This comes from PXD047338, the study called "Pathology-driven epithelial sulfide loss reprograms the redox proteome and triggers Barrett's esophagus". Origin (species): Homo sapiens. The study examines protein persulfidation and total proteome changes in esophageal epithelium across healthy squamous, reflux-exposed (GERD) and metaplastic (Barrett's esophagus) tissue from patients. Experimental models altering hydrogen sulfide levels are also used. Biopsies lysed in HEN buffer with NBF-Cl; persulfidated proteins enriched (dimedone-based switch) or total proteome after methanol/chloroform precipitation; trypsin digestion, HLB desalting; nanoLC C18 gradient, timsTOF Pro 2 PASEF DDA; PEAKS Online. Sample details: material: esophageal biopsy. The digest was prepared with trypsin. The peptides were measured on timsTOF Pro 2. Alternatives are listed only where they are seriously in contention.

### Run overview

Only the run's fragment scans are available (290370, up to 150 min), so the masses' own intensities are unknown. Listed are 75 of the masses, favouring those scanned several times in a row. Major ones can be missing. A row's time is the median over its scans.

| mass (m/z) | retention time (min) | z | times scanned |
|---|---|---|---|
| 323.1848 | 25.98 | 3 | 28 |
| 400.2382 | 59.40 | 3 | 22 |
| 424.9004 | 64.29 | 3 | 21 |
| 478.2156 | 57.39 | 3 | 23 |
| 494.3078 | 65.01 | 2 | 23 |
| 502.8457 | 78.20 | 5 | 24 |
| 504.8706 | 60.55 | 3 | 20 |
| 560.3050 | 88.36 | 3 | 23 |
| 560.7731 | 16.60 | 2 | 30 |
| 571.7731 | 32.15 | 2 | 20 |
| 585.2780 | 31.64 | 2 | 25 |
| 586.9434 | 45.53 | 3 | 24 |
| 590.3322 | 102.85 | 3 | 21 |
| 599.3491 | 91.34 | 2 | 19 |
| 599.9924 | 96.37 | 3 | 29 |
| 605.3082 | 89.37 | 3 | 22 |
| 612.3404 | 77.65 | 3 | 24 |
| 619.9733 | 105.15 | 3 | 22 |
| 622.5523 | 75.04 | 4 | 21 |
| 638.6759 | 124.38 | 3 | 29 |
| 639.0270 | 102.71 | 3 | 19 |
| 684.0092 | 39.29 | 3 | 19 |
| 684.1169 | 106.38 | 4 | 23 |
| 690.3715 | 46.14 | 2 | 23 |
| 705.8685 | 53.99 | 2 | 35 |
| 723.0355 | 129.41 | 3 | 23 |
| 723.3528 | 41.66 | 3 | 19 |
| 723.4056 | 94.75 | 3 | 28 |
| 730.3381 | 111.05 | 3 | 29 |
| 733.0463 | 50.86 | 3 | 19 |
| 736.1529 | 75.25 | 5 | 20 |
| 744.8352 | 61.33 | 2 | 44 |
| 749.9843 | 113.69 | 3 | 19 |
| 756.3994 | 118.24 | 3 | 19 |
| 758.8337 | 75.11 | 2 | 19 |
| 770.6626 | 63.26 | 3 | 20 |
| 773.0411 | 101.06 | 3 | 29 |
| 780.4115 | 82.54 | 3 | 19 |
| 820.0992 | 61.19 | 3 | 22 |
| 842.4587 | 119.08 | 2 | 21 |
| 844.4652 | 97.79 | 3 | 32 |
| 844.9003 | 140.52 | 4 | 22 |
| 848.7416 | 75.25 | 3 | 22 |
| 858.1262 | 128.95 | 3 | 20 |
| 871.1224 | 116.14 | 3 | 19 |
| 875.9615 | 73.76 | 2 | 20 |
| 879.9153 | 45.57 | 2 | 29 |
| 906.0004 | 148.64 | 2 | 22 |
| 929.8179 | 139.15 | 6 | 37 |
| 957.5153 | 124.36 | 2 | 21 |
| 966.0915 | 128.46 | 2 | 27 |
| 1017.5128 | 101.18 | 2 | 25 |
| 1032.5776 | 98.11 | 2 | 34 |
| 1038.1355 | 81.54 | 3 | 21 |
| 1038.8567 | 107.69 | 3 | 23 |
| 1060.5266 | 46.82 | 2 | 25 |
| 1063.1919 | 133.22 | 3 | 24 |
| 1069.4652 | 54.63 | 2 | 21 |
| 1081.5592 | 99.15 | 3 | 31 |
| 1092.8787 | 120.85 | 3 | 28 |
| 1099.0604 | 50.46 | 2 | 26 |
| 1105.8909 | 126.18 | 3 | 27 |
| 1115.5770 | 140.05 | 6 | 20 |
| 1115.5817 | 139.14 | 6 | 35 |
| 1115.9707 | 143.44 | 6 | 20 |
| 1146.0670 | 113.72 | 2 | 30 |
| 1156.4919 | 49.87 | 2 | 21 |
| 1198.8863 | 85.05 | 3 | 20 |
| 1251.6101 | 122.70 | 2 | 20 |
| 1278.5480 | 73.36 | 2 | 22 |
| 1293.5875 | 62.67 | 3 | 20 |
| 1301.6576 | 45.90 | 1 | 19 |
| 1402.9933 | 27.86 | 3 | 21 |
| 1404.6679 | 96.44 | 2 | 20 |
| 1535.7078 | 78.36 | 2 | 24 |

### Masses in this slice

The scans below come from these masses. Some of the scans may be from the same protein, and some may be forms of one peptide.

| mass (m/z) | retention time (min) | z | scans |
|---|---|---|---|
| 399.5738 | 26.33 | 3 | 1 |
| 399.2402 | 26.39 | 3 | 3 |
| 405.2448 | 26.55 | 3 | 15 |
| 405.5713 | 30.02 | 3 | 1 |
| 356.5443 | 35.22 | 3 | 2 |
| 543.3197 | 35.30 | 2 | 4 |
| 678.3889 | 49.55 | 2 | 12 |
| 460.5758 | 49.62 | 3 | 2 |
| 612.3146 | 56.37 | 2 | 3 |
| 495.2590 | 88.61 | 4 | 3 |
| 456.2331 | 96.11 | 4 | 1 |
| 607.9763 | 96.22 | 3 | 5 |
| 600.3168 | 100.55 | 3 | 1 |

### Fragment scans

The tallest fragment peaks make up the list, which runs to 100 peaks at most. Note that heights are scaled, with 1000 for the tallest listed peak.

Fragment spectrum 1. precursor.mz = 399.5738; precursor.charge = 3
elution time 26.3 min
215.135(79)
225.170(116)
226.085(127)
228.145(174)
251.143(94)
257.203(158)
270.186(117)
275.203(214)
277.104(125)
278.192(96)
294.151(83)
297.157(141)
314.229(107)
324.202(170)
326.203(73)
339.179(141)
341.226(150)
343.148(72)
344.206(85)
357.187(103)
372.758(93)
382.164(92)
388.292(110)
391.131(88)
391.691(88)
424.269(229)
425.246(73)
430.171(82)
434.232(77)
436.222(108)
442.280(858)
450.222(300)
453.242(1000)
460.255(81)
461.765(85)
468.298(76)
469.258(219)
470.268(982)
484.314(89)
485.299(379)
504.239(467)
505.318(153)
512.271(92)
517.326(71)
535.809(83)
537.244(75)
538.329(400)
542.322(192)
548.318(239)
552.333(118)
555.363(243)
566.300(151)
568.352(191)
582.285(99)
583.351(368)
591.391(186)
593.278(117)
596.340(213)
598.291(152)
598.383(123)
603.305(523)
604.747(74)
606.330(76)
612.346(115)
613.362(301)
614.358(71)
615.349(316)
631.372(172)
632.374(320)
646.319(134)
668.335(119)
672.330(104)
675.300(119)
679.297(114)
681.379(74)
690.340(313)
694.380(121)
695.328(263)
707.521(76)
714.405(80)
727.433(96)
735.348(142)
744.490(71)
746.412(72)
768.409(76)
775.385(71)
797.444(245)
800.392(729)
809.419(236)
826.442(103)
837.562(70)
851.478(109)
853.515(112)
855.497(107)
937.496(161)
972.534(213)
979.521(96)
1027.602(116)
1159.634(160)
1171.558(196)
Peptide call: LRAEIEN[-17.0265]IKK
Assignment confidence: 70%
Source protein: Keratin, type II cytoskeletal 4 (KRT4, P19013) (or a close relative), a common contaminant, if the peptide is right
Ion assignments: 270.186 = b2, 275.203 = y2, 324.202 = b3-NH3, 341.226 = b3, 357.187 = int RAE, 388.292 = y3, 453.242 = b4-NH3, 470.268 = b4, 485.299 = y4, 542.322 = y9 2+, 583.351 = b5, 596.340 = y5-H2O, 614.358 = y5, 694.380 = b6-H2O, 727.433 = y6, 809.419 = b7

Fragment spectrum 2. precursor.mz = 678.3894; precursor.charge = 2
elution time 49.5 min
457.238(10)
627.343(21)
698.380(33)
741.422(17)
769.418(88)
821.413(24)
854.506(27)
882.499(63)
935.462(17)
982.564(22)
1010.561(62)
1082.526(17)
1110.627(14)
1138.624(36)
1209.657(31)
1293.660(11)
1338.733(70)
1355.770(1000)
Peptide call: RVELEAALQQAK
Assignment confidence: 99%
Source protein: Keratin, type II cytoskeletal 4 (KRT4, P19013) (or a close relative), a common contaminant
Ion assignments: 457.238 = y4-NH3, 627.343 = b5, 698.380 = b6, 741.422 = a7, 769.418 = b7, 854.506 = a8, 882.499 = b8, 982.564 = a9, 1010.561 = b9, 1110.627 = a10, 1138.624 = b10, 1209.657 = b11

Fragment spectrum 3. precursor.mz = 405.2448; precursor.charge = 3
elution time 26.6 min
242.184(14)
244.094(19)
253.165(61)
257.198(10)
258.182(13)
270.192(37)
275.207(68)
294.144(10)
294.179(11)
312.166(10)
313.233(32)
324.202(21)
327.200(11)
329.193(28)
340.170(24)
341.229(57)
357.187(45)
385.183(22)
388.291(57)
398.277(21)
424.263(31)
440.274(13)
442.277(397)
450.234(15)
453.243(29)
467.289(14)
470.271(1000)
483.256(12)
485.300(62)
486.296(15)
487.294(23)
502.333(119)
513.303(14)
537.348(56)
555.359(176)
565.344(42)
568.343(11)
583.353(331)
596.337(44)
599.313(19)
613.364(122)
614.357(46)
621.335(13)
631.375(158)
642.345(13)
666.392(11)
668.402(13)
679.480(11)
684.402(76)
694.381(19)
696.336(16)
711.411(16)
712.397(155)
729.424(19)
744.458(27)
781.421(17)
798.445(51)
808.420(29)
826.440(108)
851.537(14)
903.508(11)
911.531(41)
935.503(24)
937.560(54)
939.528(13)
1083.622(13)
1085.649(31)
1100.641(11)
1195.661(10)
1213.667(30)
Peptide call: LRAEIENIKK
Assignment confidence: 99%
Source protein: Keratin, type II cytoskeletal 4 (KRT4, P19013) (or a close relative), a common contaminant
Ion assignments: 242.184 = int IK, 244.094 = int EN, 253.165 = b2-NH3, 257.198 = y2-H2O, 258.182 = y2-NH3, 270.192 = b2, 275.207 = y2, 313.233 = a3, 324.202 = b3-NH3, 341.229 = b3, 357.187 = int RAE, 388.291 = y3, 442.277 = a4, 453.243 = b4-NH3, 470.271 = b4, 502.333 = y4, 555.359 = a5, 565.344 = b5-H2O, 583.353 = b5, 613.364 = y5-H2O, 631.375 = y5, 684.402 = a6, 694.381 = b6-H2O, 712.397 = b6, 744.458 = y6, 798.445 = a7, 826.440 = b7, 911.531 = a8, 939.528 = b8, 1083.622 = y9-NH3, 1100.641 = y9

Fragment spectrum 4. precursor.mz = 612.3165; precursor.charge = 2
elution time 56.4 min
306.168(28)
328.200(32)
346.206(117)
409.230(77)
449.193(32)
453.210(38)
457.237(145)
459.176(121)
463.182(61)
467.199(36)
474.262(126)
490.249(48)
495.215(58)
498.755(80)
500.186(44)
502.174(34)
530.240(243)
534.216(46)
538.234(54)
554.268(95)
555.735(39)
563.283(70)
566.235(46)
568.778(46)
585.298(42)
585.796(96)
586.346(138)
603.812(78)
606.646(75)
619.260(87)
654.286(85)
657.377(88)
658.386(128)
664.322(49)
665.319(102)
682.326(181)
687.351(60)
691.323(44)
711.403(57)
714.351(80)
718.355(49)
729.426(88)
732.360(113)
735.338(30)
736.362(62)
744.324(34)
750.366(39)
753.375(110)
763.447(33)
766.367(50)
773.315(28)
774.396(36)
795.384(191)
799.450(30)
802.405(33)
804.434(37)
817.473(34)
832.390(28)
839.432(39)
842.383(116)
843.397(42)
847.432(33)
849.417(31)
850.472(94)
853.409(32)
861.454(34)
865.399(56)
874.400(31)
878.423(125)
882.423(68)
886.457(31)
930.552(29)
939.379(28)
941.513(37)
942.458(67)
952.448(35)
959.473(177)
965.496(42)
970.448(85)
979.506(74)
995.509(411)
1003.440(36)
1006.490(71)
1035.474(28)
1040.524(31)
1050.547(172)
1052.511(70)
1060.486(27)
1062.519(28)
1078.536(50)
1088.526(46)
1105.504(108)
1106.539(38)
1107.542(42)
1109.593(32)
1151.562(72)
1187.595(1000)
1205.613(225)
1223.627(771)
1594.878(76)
Compared with scan 2, this peptide measures about 132.15 Da lighter. Shifted by that mass: that scan's b6 to 566.235 (b5 here), b8 to 750.366 (b7 here), b9 to 878.423 (b8 here), b10 to 1006.490 (b9 here).
Peptide call: VELEAALQQAK plus an aluminium ion in place of three protons (+23.958 Da), site not determined
Assignment confidence: 90%
Source protein: Keratin, type II cytoskeletal 4 (KRT4, P19013) (or a close relative), a common contaminant
Ion assignments: 328.200 = y3-H2O, 346.206 = y3, 457.237 = y4-NH3, 474.262 = y4, 554.268 = y10-NH3 2+, 566.235 = b5, 603.812 = prec-NH3 2+, 619.260 = b6-H2O, 658.386 = y6, 729.426 = y7, 732.360 = b7-H2O, 750.366 = b7, 865.399 = y8-NH3, 878.423 = b8, 882.423 = y8, 995.509 = y9, 1006.490 = b9, 1060.486 = b10-NH3, 1106.539 = y10-H2O, 1107.542 = y10-NH3

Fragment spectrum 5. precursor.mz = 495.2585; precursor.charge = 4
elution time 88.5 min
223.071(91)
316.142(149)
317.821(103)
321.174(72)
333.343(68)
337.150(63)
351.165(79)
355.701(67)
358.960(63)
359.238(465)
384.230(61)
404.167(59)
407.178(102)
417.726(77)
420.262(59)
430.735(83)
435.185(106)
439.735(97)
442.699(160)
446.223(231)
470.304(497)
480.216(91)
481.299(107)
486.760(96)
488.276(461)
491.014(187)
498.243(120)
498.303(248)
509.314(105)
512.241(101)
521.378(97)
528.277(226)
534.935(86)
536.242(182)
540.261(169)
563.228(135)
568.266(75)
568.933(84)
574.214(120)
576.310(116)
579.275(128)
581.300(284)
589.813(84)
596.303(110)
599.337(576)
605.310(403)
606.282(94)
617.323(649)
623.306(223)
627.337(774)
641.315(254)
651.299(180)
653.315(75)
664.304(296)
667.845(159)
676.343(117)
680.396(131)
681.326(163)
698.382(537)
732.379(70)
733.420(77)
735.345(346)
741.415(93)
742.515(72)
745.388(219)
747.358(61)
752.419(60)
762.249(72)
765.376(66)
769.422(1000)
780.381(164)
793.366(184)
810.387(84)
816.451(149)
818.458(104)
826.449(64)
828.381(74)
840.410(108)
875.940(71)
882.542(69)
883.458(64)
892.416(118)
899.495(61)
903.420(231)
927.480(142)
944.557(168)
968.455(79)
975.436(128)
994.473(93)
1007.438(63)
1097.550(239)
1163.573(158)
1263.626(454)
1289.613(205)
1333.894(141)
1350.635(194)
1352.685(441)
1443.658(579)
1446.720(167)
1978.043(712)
Compared with scan 2, the neutral mass is about 622.24 Da heavier. Recurring here: that scan's b5, b6 and b7.
Peptide call: RVELEAALQQAKEELAR and an aluminium ion in place of three protons (+23.958 Da), position not fixed by the fragments
Assignment confidence: 90%
Source protein: Keratin, type II cytoskeletal 4 (KRT4, P19013) (or a close relative), a common contaminant
Ion assignments: 359.238 = y3, 470.304 = a4, 488.276 = y4, 491.014 = prec-NH3 4+, 498.303 = b4, 540.261 = y9-NH3 2+, 596.303 = y10-H2O 2+, 605.310 = y10 2+, 627.337 = b5, 667.845 = y12-NH3 2+, 676.343 = y12 2+, 698.382 = b6, 769.422 = b7, 810.387 = b14 2+, 840.410 = y7, 968.455 = y8, 1263.626 = y11-NH3

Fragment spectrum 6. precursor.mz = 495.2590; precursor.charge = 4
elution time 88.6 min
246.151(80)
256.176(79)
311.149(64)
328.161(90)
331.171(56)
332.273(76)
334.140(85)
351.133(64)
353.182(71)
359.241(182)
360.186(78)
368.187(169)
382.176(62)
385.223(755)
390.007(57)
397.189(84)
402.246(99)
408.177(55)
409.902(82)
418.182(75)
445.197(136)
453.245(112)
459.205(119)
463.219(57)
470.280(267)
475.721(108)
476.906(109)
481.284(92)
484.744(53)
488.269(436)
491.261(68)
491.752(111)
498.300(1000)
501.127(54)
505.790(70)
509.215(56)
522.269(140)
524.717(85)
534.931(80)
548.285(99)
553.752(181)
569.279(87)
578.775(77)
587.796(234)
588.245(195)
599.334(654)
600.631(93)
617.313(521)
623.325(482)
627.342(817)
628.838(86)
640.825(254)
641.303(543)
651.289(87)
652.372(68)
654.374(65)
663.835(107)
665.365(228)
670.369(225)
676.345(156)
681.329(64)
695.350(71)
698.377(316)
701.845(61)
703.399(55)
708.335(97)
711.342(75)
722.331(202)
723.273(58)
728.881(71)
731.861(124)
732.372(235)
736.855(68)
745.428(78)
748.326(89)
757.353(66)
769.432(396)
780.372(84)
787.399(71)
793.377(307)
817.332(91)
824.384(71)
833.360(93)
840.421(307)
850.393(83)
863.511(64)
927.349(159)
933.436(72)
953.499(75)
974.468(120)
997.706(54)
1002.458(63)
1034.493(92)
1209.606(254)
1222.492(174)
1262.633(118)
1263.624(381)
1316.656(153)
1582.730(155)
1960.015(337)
Same neutral mass and time as scan 5, whose b4, b5, b6, b7, y3, y4, y7 and y12 2+ recur. So it is probably the same peptide, though this scan can't settle it alone.
Peptide call: none found

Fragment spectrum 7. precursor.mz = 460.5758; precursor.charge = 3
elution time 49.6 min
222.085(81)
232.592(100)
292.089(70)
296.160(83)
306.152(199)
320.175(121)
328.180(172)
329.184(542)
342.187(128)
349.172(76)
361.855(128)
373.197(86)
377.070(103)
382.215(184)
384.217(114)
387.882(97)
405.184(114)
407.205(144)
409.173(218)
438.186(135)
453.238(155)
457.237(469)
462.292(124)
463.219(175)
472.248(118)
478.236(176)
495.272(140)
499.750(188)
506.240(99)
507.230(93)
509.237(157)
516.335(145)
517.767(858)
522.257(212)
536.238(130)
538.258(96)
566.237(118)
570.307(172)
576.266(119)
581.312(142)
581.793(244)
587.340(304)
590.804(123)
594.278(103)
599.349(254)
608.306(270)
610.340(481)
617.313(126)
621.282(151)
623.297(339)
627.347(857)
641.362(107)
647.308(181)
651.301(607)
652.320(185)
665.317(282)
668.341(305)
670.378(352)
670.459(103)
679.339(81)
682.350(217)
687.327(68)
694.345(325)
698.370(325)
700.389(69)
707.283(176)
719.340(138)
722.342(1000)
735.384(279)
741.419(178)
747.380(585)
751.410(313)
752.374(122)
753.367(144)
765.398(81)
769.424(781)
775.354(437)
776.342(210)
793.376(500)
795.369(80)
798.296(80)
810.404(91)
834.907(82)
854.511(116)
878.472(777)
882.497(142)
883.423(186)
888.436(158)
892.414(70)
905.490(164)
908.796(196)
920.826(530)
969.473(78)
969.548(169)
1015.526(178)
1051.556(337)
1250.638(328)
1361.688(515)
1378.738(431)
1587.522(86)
Peptide call: RVELEAALQQAK + an aluminium ion in place of three protons (+23.958 Da) (site open)
Assignment confidence: 90%
Source protein: Keratin, type II cytoskeletal 4 (KRT4, P19013) (or a close relative), a common contaminant
Ion assignments: 329.184 = y3-NH3, 409.173 = b3, 457.237 = y4-NH3, 517.767 = b9 2+, 522.257 = b4, 581.793 = b10 2+, 587.340 = y5, 608.306 = b11-H2O 2+, 617.313 = b11 2+, 641.362 = y6-NH3, 651.301 = b5, 694.345 = a6, 722.342 = b6, 775.354 = b7-H2O, 776.342 = b7-NH3, 793.376 = b7, 888.436 = b8-H2O

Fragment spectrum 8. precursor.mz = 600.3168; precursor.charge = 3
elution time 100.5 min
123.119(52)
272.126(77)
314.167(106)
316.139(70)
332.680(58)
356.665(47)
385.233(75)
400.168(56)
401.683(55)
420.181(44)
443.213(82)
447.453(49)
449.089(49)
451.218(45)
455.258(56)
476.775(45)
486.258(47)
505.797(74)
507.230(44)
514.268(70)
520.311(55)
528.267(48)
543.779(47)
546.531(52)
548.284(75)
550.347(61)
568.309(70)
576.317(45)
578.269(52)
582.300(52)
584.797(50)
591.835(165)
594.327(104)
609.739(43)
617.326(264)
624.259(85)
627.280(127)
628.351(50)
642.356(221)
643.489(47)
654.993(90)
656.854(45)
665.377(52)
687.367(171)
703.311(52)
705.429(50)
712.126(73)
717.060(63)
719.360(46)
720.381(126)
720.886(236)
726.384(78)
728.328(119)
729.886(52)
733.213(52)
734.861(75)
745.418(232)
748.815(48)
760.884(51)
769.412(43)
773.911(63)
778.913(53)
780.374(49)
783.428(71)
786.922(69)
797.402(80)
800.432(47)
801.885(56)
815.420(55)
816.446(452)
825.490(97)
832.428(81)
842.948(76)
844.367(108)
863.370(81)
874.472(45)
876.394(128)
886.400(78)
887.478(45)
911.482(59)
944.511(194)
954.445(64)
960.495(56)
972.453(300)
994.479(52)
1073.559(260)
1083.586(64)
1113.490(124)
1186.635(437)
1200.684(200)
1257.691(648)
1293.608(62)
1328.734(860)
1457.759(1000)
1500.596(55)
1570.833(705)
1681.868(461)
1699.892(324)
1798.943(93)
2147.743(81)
Peptide call: VELEAALQ[+0.9840]QAKEELAR
Assignment confidence: 98%
Source protein: Keratin, type II cytoskeletal 4 (KRT4, P19013) (or a close relative), a common contaminant
Ion assignments: 272.126 = int EAA, 443.213 = int ELEA, 594.327 = prec-H2O 3+, 617.326 = y5, 720.381 = y13-H2O 2+, 745.418 = y6, 816.446 = y7, 944.511 = y8, 1073.559 = y9, 1186.635 = y10, 1257.691 = y11, 1328.734 = y12, 1457.759 = y13, 1570.833 = y14, 1681.868 = y15-H2O, 1699.892 = y15, 1798.943 = prec

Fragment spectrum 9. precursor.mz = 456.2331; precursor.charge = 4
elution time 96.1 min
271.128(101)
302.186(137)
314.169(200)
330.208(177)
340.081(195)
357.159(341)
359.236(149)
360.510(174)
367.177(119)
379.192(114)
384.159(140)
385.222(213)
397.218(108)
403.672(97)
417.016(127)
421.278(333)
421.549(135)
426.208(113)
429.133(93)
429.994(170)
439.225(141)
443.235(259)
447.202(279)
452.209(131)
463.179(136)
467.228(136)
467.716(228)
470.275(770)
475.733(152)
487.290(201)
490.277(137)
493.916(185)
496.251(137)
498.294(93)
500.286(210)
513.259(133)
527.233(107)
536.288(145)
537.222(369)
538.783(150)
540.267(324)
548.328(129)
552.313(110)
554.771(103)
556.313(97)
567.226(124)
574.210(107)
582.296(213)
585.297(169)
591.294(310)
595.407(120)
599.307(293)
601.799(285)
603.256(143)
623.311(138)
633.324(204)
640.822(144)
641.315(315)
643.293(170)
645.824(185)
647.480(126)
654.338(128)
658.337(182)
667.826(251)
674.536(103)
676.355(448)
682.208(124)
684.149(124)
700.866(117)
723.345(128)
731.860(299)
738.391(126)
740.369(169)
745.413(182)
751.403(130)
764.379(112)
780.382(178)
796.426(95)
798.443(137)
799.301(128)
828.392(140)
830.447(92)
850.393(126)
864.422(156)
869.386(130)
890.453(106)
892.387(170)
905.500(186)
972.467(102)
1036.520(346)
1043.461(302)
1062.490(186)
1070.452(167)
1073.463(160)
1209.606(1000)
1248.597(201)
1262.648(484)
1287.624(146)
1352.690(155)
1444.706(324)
Peptide call: not identified

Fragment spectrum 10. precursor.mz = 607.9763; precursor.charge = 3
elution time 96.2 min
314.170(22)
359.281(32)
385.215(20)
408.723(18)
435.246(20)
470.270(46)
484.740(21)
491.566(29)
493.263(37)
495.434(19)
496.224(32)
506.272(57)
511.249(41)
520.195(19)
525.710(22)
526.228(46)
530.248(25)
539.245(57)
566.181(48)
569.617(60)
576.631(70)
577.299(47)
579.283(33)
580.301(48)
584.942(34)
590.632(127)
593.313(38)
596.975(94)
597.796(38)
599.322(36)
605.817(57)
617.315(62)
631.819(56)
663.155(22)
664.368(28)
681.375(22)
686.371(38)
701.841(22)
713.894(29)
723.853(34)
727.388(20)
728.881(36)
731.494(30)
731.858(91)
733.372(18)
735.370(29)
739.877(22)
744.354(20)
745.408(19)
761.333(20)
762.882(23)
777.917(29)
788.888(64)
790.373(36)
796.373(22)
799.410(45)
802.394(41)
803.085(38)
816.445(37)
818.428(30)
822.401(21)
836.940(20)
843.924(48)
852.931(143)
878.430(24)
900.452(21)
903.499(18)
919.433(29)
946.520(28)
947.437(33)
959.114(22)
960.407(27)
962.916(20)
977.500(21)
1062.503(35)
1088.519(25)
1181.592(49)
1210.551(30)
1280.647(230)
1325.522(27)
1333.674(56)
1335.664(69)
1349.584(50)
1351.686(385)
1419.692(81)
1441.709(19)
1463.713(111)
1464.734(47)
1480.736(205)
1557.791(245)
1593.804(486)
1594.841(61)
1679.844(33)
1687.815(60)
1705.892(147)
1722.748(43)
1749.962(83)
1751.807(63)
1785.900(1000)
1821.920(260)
Against scan 4, this peptide measures about 598.29 Da heavier. The peaks in common include scan 4's b8. Moved by the same mass: that scan's y8 to 1480.736 (y13 here), y9 to 1593.804 (y14 here).
Peptide call: VELEAALQQAKEELAR with an aluminium ion in place of three protons (+23.958 Da); the site is not settled
Assignment confidence: 90%
Source protein: Keratin, type II cytoskeletal 4 (KRT4, P19013) (or a close relative), a common contaminant
Ion assignments: 314.170 = int ELA, 408.723 = y7 2+, 470.270 = y4-H2O, 599.322 = y5-H2O, 617.315 = y5, 664.368 = y12 2+, 731.858 = y13-H2O 2+, 745.408 = y6, 788.888 = b14 2+, 799.410 = y7-NH3, 816.445 = y7, 852.931 = y15-H2O 2+, 878.430 = b8, 1463.713 = b13, 1480.736 = y13, 1593.804 = y14, 1821.920 = prec

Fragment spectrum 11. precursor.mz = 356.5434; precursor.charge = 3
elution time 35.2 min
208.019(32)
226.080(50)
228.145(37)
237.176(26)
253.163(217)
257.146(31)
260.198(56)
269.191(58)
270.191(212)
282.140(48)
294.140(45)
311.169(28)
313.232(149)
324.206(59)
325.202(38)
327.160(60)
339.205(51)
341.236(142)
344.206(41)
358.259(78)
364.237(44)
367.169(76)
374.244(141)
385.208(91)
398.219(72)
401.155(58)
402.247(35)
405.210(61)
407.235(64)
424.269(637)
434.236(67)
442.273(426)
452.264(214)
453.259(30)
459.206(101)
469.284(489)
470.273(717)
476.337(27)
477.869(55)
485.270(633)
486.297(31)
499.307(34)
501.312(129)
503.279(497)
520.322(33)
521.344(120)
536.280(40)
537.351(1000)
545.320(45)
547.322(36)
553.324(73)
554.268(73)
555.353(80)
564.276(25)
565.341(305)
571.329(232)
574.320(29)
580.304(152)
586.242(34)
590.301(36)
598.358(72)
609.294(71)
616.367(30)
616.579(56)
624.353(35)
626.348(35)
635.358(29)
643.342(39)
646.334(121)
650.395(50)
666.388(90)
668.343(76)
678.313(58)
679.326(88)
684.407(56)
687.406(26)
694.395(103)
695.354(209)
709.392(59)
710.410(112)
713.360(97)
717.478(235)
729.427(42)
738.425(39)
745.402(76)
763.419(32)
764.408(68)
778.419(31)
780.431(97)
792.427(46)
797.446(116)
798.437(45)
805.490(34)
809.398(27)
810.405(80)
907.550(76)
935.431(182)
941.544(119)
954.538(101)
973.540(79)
Against scan 3, this peptide measures about 146.10 Da lighter. Shared peaks include scan 3's b2 and b3. Shifted by that mass: scan 3's y9 to 954.538 (y8 here).
Peptide call: LRAE[-18.0106]IENIK
Assignment confidence: 80%
Source protein: Keratin, type II cytoskeletal 4 (KRT4, P19013) (or a close relative), a common contaminant, if the peptide is right
Ion assignments: 253.163 = b2-NH3, 260.198 = y2, 270.191 = b2, 313.232 = a3, 324.206 = b3-NH3, 341.236 = b3, 374.244 = y3, 424.269 = a4, 452.264 = b4, 485.270 = y4-H2O, 503.279 = y4, 537.351 = a5, 565.341 = b5, 598.358 = y5-H2O, 616.367 = y5, 694.395 = b6, 709.392 = y6-H2O, 780.431 = y7-H2O, 798.437 = y7, 954.538 = y8

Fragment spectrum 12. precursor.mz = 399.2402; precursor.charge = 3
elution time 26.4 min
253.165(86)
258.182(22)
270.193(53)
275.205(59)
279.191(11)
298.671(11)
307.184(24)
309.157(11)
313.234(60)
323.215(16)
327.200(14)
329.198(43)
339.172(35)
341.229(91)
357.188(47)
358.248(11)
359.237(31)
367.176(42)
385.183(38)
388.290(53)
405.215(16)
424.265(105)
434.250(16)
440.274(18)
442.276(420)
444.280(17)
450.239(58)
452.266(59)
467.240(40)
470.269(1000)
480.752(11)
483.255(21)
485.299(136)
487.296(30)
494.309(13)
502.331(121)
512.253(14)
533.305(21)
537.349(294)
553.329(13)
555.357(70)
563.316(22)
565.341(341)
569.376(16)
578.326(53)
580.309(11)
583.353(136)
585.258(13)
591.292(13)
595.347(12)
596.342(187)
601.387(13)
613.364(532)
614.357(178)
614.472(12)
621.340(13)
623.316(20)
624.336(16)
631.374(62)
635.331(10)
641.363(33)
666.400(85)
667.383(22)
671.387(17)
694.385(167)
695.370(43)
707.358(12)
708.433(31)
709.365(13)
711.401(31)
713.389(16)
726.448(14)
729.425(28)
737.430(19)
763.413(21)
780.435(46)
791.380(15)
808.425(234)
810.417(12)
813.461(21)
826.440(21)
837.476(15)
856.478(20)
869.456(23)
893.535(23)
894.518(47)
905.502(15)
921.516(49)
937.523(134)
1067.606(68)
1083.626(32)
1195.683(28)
Against scan 3, the neutral mass is about 18.01 Da lighter. Recurring here: that scan's b2, b3, b4, b5, y2, y3 and y4. Moved by the same mass: scan 3's b6 to 694.385, b7 to 808.425, b8 to 921.516, y5 to 613.364, y6 to 726.448.
Peptide call: LRAEIE[-18.0106]NIKK
Assignment confidence: 90%
Source protein: Keratin, type II cytoskeletal 4 (KRT4, P19013) (or a close relative), a common contaminant
Ion assignments: 253.165 = b2-NH3, 258.182 = y2-NH3, 270.193 = b2, 275.205 = y2, 298.671 = y5-NH3 2+, 307.184 = y5 2+, 313.234 = a3, 323.215 = b3-H2O, 341.229 = b3, 357.188 = int RAE, 388.290 = y3, 442.276 = a4, 452.266 = b4-H2O, 470.269 = b4, 485.299 = y4-NH3, 502.331 = y4, 533.305 = y9-NH3 2+, 555.357 = a5, 565.341 = b5-H2O, 583.353 = b5, 595.347 = y5-H2O, 596.342 = y5-NH3, 613.364 = y5, 694.385 = b6, 708.433 = y6-H2O, 726.448 = y6, 780.435 = a7, 808.425 = b7, 837.476 = y7-H2O, 921.516 = b8

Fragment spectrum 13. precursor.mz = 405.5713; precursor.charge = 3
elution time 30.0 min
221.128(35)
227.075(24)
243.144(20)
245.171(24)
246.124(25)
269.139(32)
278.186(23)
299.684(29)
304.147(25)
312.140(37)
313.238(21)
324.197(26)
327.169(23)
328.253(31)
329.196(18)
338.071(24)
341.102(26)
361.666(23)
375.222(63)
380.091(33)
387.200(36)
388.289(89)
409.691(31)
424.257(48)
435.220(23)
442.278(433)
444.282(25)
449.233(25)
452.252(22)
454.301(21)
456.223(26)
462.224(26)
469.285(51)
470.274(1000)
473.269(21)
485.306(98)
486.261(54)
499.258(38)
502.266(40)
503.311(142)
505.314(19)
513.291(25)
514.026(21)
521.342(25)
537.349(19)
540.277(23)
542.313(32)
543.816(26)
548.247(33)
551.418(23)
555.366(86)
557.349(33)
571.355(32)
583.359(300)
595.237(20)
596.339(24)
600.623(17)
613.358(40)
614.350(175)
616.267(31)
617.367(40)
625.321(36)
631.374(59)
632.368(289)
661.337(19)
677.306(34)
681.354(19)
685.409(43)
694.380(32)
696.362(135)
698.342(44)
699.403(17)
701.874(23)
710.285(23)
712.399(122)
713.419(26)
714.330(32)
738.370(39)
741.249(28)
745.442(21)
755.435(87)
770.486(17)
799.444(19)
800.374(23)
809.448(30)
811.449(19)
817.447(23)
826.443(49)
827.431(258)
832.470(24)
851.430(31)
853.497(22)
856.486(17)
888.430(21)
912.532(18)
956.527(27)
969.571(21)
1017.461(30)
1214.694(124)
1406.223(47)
Against scan 3, this peptide measures about 0.98 Da heavier. Recurring here: scan 3's b4, b5, b6 and y3. Shifted by that mass: that scan's b7 to 827.431, y4 to 503.311, y5 to 632.368, y6 to 745.442.
Peptide call: LRAEIEN[+0.9840]IKK
Assignment confidence: 90%
Source protein: Keratin, type II cytoskeletal 4 (KRT4, P19013) (or a close relative), a common contaminant
Ion assignments: 313.238 = a3, 324.197 = b3-NH3, 388.289 = y3, 442.278 = a4, 470.274 = b4, 473.269 = y8 2+, 486.261 = int EN[+0.9840]IK, 503.311 = y4, 542.313 = y9-H2O 2+, 555.366 = a5, 583.359 = b5, 614.350 = y5-H2O, 632.368 = y5, 694.380 = b6-H2O, 712.399 = b6, 745.442 = y6, 827.431 = b7, 856.486 = y7-H2O

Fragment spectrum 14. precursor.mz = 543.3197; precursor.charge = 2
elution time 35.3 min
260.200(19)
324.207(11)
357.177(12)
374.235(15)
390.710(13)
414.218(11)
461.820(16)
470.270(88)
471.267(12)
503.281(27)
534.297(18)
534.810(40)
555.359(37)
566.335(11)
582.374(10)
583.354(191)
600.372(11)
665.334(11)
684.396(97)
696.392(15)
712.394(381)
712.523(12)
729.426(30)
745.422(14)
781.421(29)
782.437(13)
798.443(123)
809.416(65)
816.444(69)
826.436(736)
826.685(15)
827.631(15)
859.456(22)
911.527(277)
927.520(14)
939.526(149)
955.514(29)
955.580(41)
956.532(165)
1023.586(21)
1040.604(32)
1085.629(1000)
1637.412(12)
Compared with scan 3, the neutral mass is about 128.09 Da lighter. Recurring here: that scan's b4, b5, b6, b7 and b8. Moved by the same mass: that scan's y3 to 260.200 (y2 here), y4 to 374.235 (y3 here), y5 to 503.281 (y4 here).
Peptide call: LRAEIENIK
Assignment confidence: 99%
Source protein: Keratin, type II cytoskeletal 4 (KRT4, P19013) (or a close relative), a common contaminant
Ion assignments: 260.200 = y2, 324.207 = b3-NH3, 357.177 = int IEN, 374.235 = y3, 470.270 = b4, 503.281 = y4, 534.810 = prec-NH3 2+, 555.359 = a5, 566.335 = b5-NH3, 583.354 = b5, 712.394 = b6, 745.422 = y6, 798.443 = y7-H2O, 809.416 = b7-NH3, 816.444 = y7, 826.436 = b7, 911.527 = a8, 939.526 = b8, 955.514 = y8-NH3, 1085.629 = prec

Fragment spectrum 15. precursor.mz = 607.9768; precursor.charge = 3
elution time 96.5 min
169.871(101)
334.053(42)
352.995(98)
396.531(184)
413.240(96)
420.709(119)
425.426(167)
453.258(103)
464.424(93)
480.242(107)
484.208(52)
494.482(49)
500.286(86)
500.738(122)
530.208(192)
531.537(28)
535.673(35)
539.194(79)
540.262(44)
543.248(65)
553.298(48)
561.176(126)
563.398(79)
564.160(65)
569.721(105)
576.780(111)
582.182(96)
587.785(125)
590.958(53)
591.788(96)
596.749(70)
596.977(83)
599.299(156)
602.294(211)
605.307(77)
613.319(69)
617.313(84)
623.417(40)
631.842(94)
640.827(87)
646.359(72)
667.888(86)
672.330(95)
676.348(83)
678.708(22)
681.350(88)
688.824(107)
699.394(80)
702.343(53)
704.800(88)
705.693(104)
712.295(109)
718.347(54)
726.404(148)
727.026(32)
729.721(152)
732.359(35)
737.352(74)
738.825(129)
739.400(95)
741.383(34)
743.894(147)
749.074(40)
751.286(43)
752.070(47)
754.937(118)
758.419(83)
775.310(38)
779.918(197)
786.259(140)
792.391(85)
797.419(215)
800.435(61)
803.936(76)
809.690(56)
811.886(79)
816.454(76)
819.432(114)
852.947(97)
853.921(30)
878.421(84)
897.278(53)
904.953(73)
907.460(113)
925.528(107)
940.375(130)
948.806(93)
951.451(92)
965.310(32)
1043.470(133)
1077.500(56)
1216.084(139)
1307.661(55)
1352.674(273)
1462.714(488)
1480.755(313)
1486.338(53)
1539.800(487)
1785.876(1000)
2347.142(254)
Peptide call: no reliable match

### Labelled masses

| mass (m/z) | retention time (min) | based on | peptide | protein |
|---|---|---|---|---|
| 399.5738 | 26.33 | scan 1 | LRAEIEN[-17.0265]IKK (uncertain) | KRT4 (or a close relative), a contaminant, if the peptide is right |
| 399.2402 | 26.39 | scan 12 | LRAEIE[-18.0106]NIKK | KRT4 (or a close relative), a contaminant |
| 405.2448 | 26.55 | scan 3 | LRAEIENIKK | KRT4 (or a close relative), a contaminant |
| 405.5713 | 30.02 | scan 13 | LRAEIEN[+0.9840]IKK | KRT4 (or a close relative), a contaminant |
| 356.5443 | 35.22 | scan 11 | LRAE[-18.0106]IENIK (uncertain) | KRT4 (or a close relative), a contaminant, if the peptide is right |
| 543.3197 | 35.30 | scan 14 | LRAEIENIK | KRT4 (or a close relative), a contaminant |
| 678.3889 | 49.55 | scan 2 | RVELEAALQQAK | KRT4 (or a close relative), a contaminant |
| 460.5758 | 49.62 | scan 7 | RVELEAALQQAK + an aluminium ion in place of three protons (+23.958 Da) (site open) | KRT4 (or a close relative), a contaminant |
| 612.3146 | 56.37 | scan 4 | VELEAALQQAK and an aluminium ion in place of three protons (+23.958 Da), position not fixed by the fragments | KRT4 (or a close relative), a contaminant |
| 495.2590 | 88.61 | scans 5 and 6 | RVELEAALQQAKEELAR, carrying an aluminium ion in place of three protons (+23.958 Da) at an undetermined site | KRT4 (or a close relative), a contaminant |
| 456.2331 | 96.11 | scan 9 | unknown | - |
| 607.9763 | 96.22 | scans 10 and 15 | VELEAALQQAKEELAR with an aluminium ion in place of three protons (+23.958 Da); the site is not settled | KRT4 (or a close relative), a contaminant |
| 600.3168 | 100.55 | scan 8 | VELEAALQ[+0.9840]QAKEELAR | KRT4 (or a close relative), a contaminant |

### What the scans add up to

- Scans 2, 3, 4, 5, 7, 8, 10, 12, 13 and 14: 6 peptides of Keratin, type II cytoskeletal 4 (KRT4, P19013), a common contaminant. These scans cover residues 365-374 and 401-417 of its 520 residues. Scans 1 and 11 may belong here too.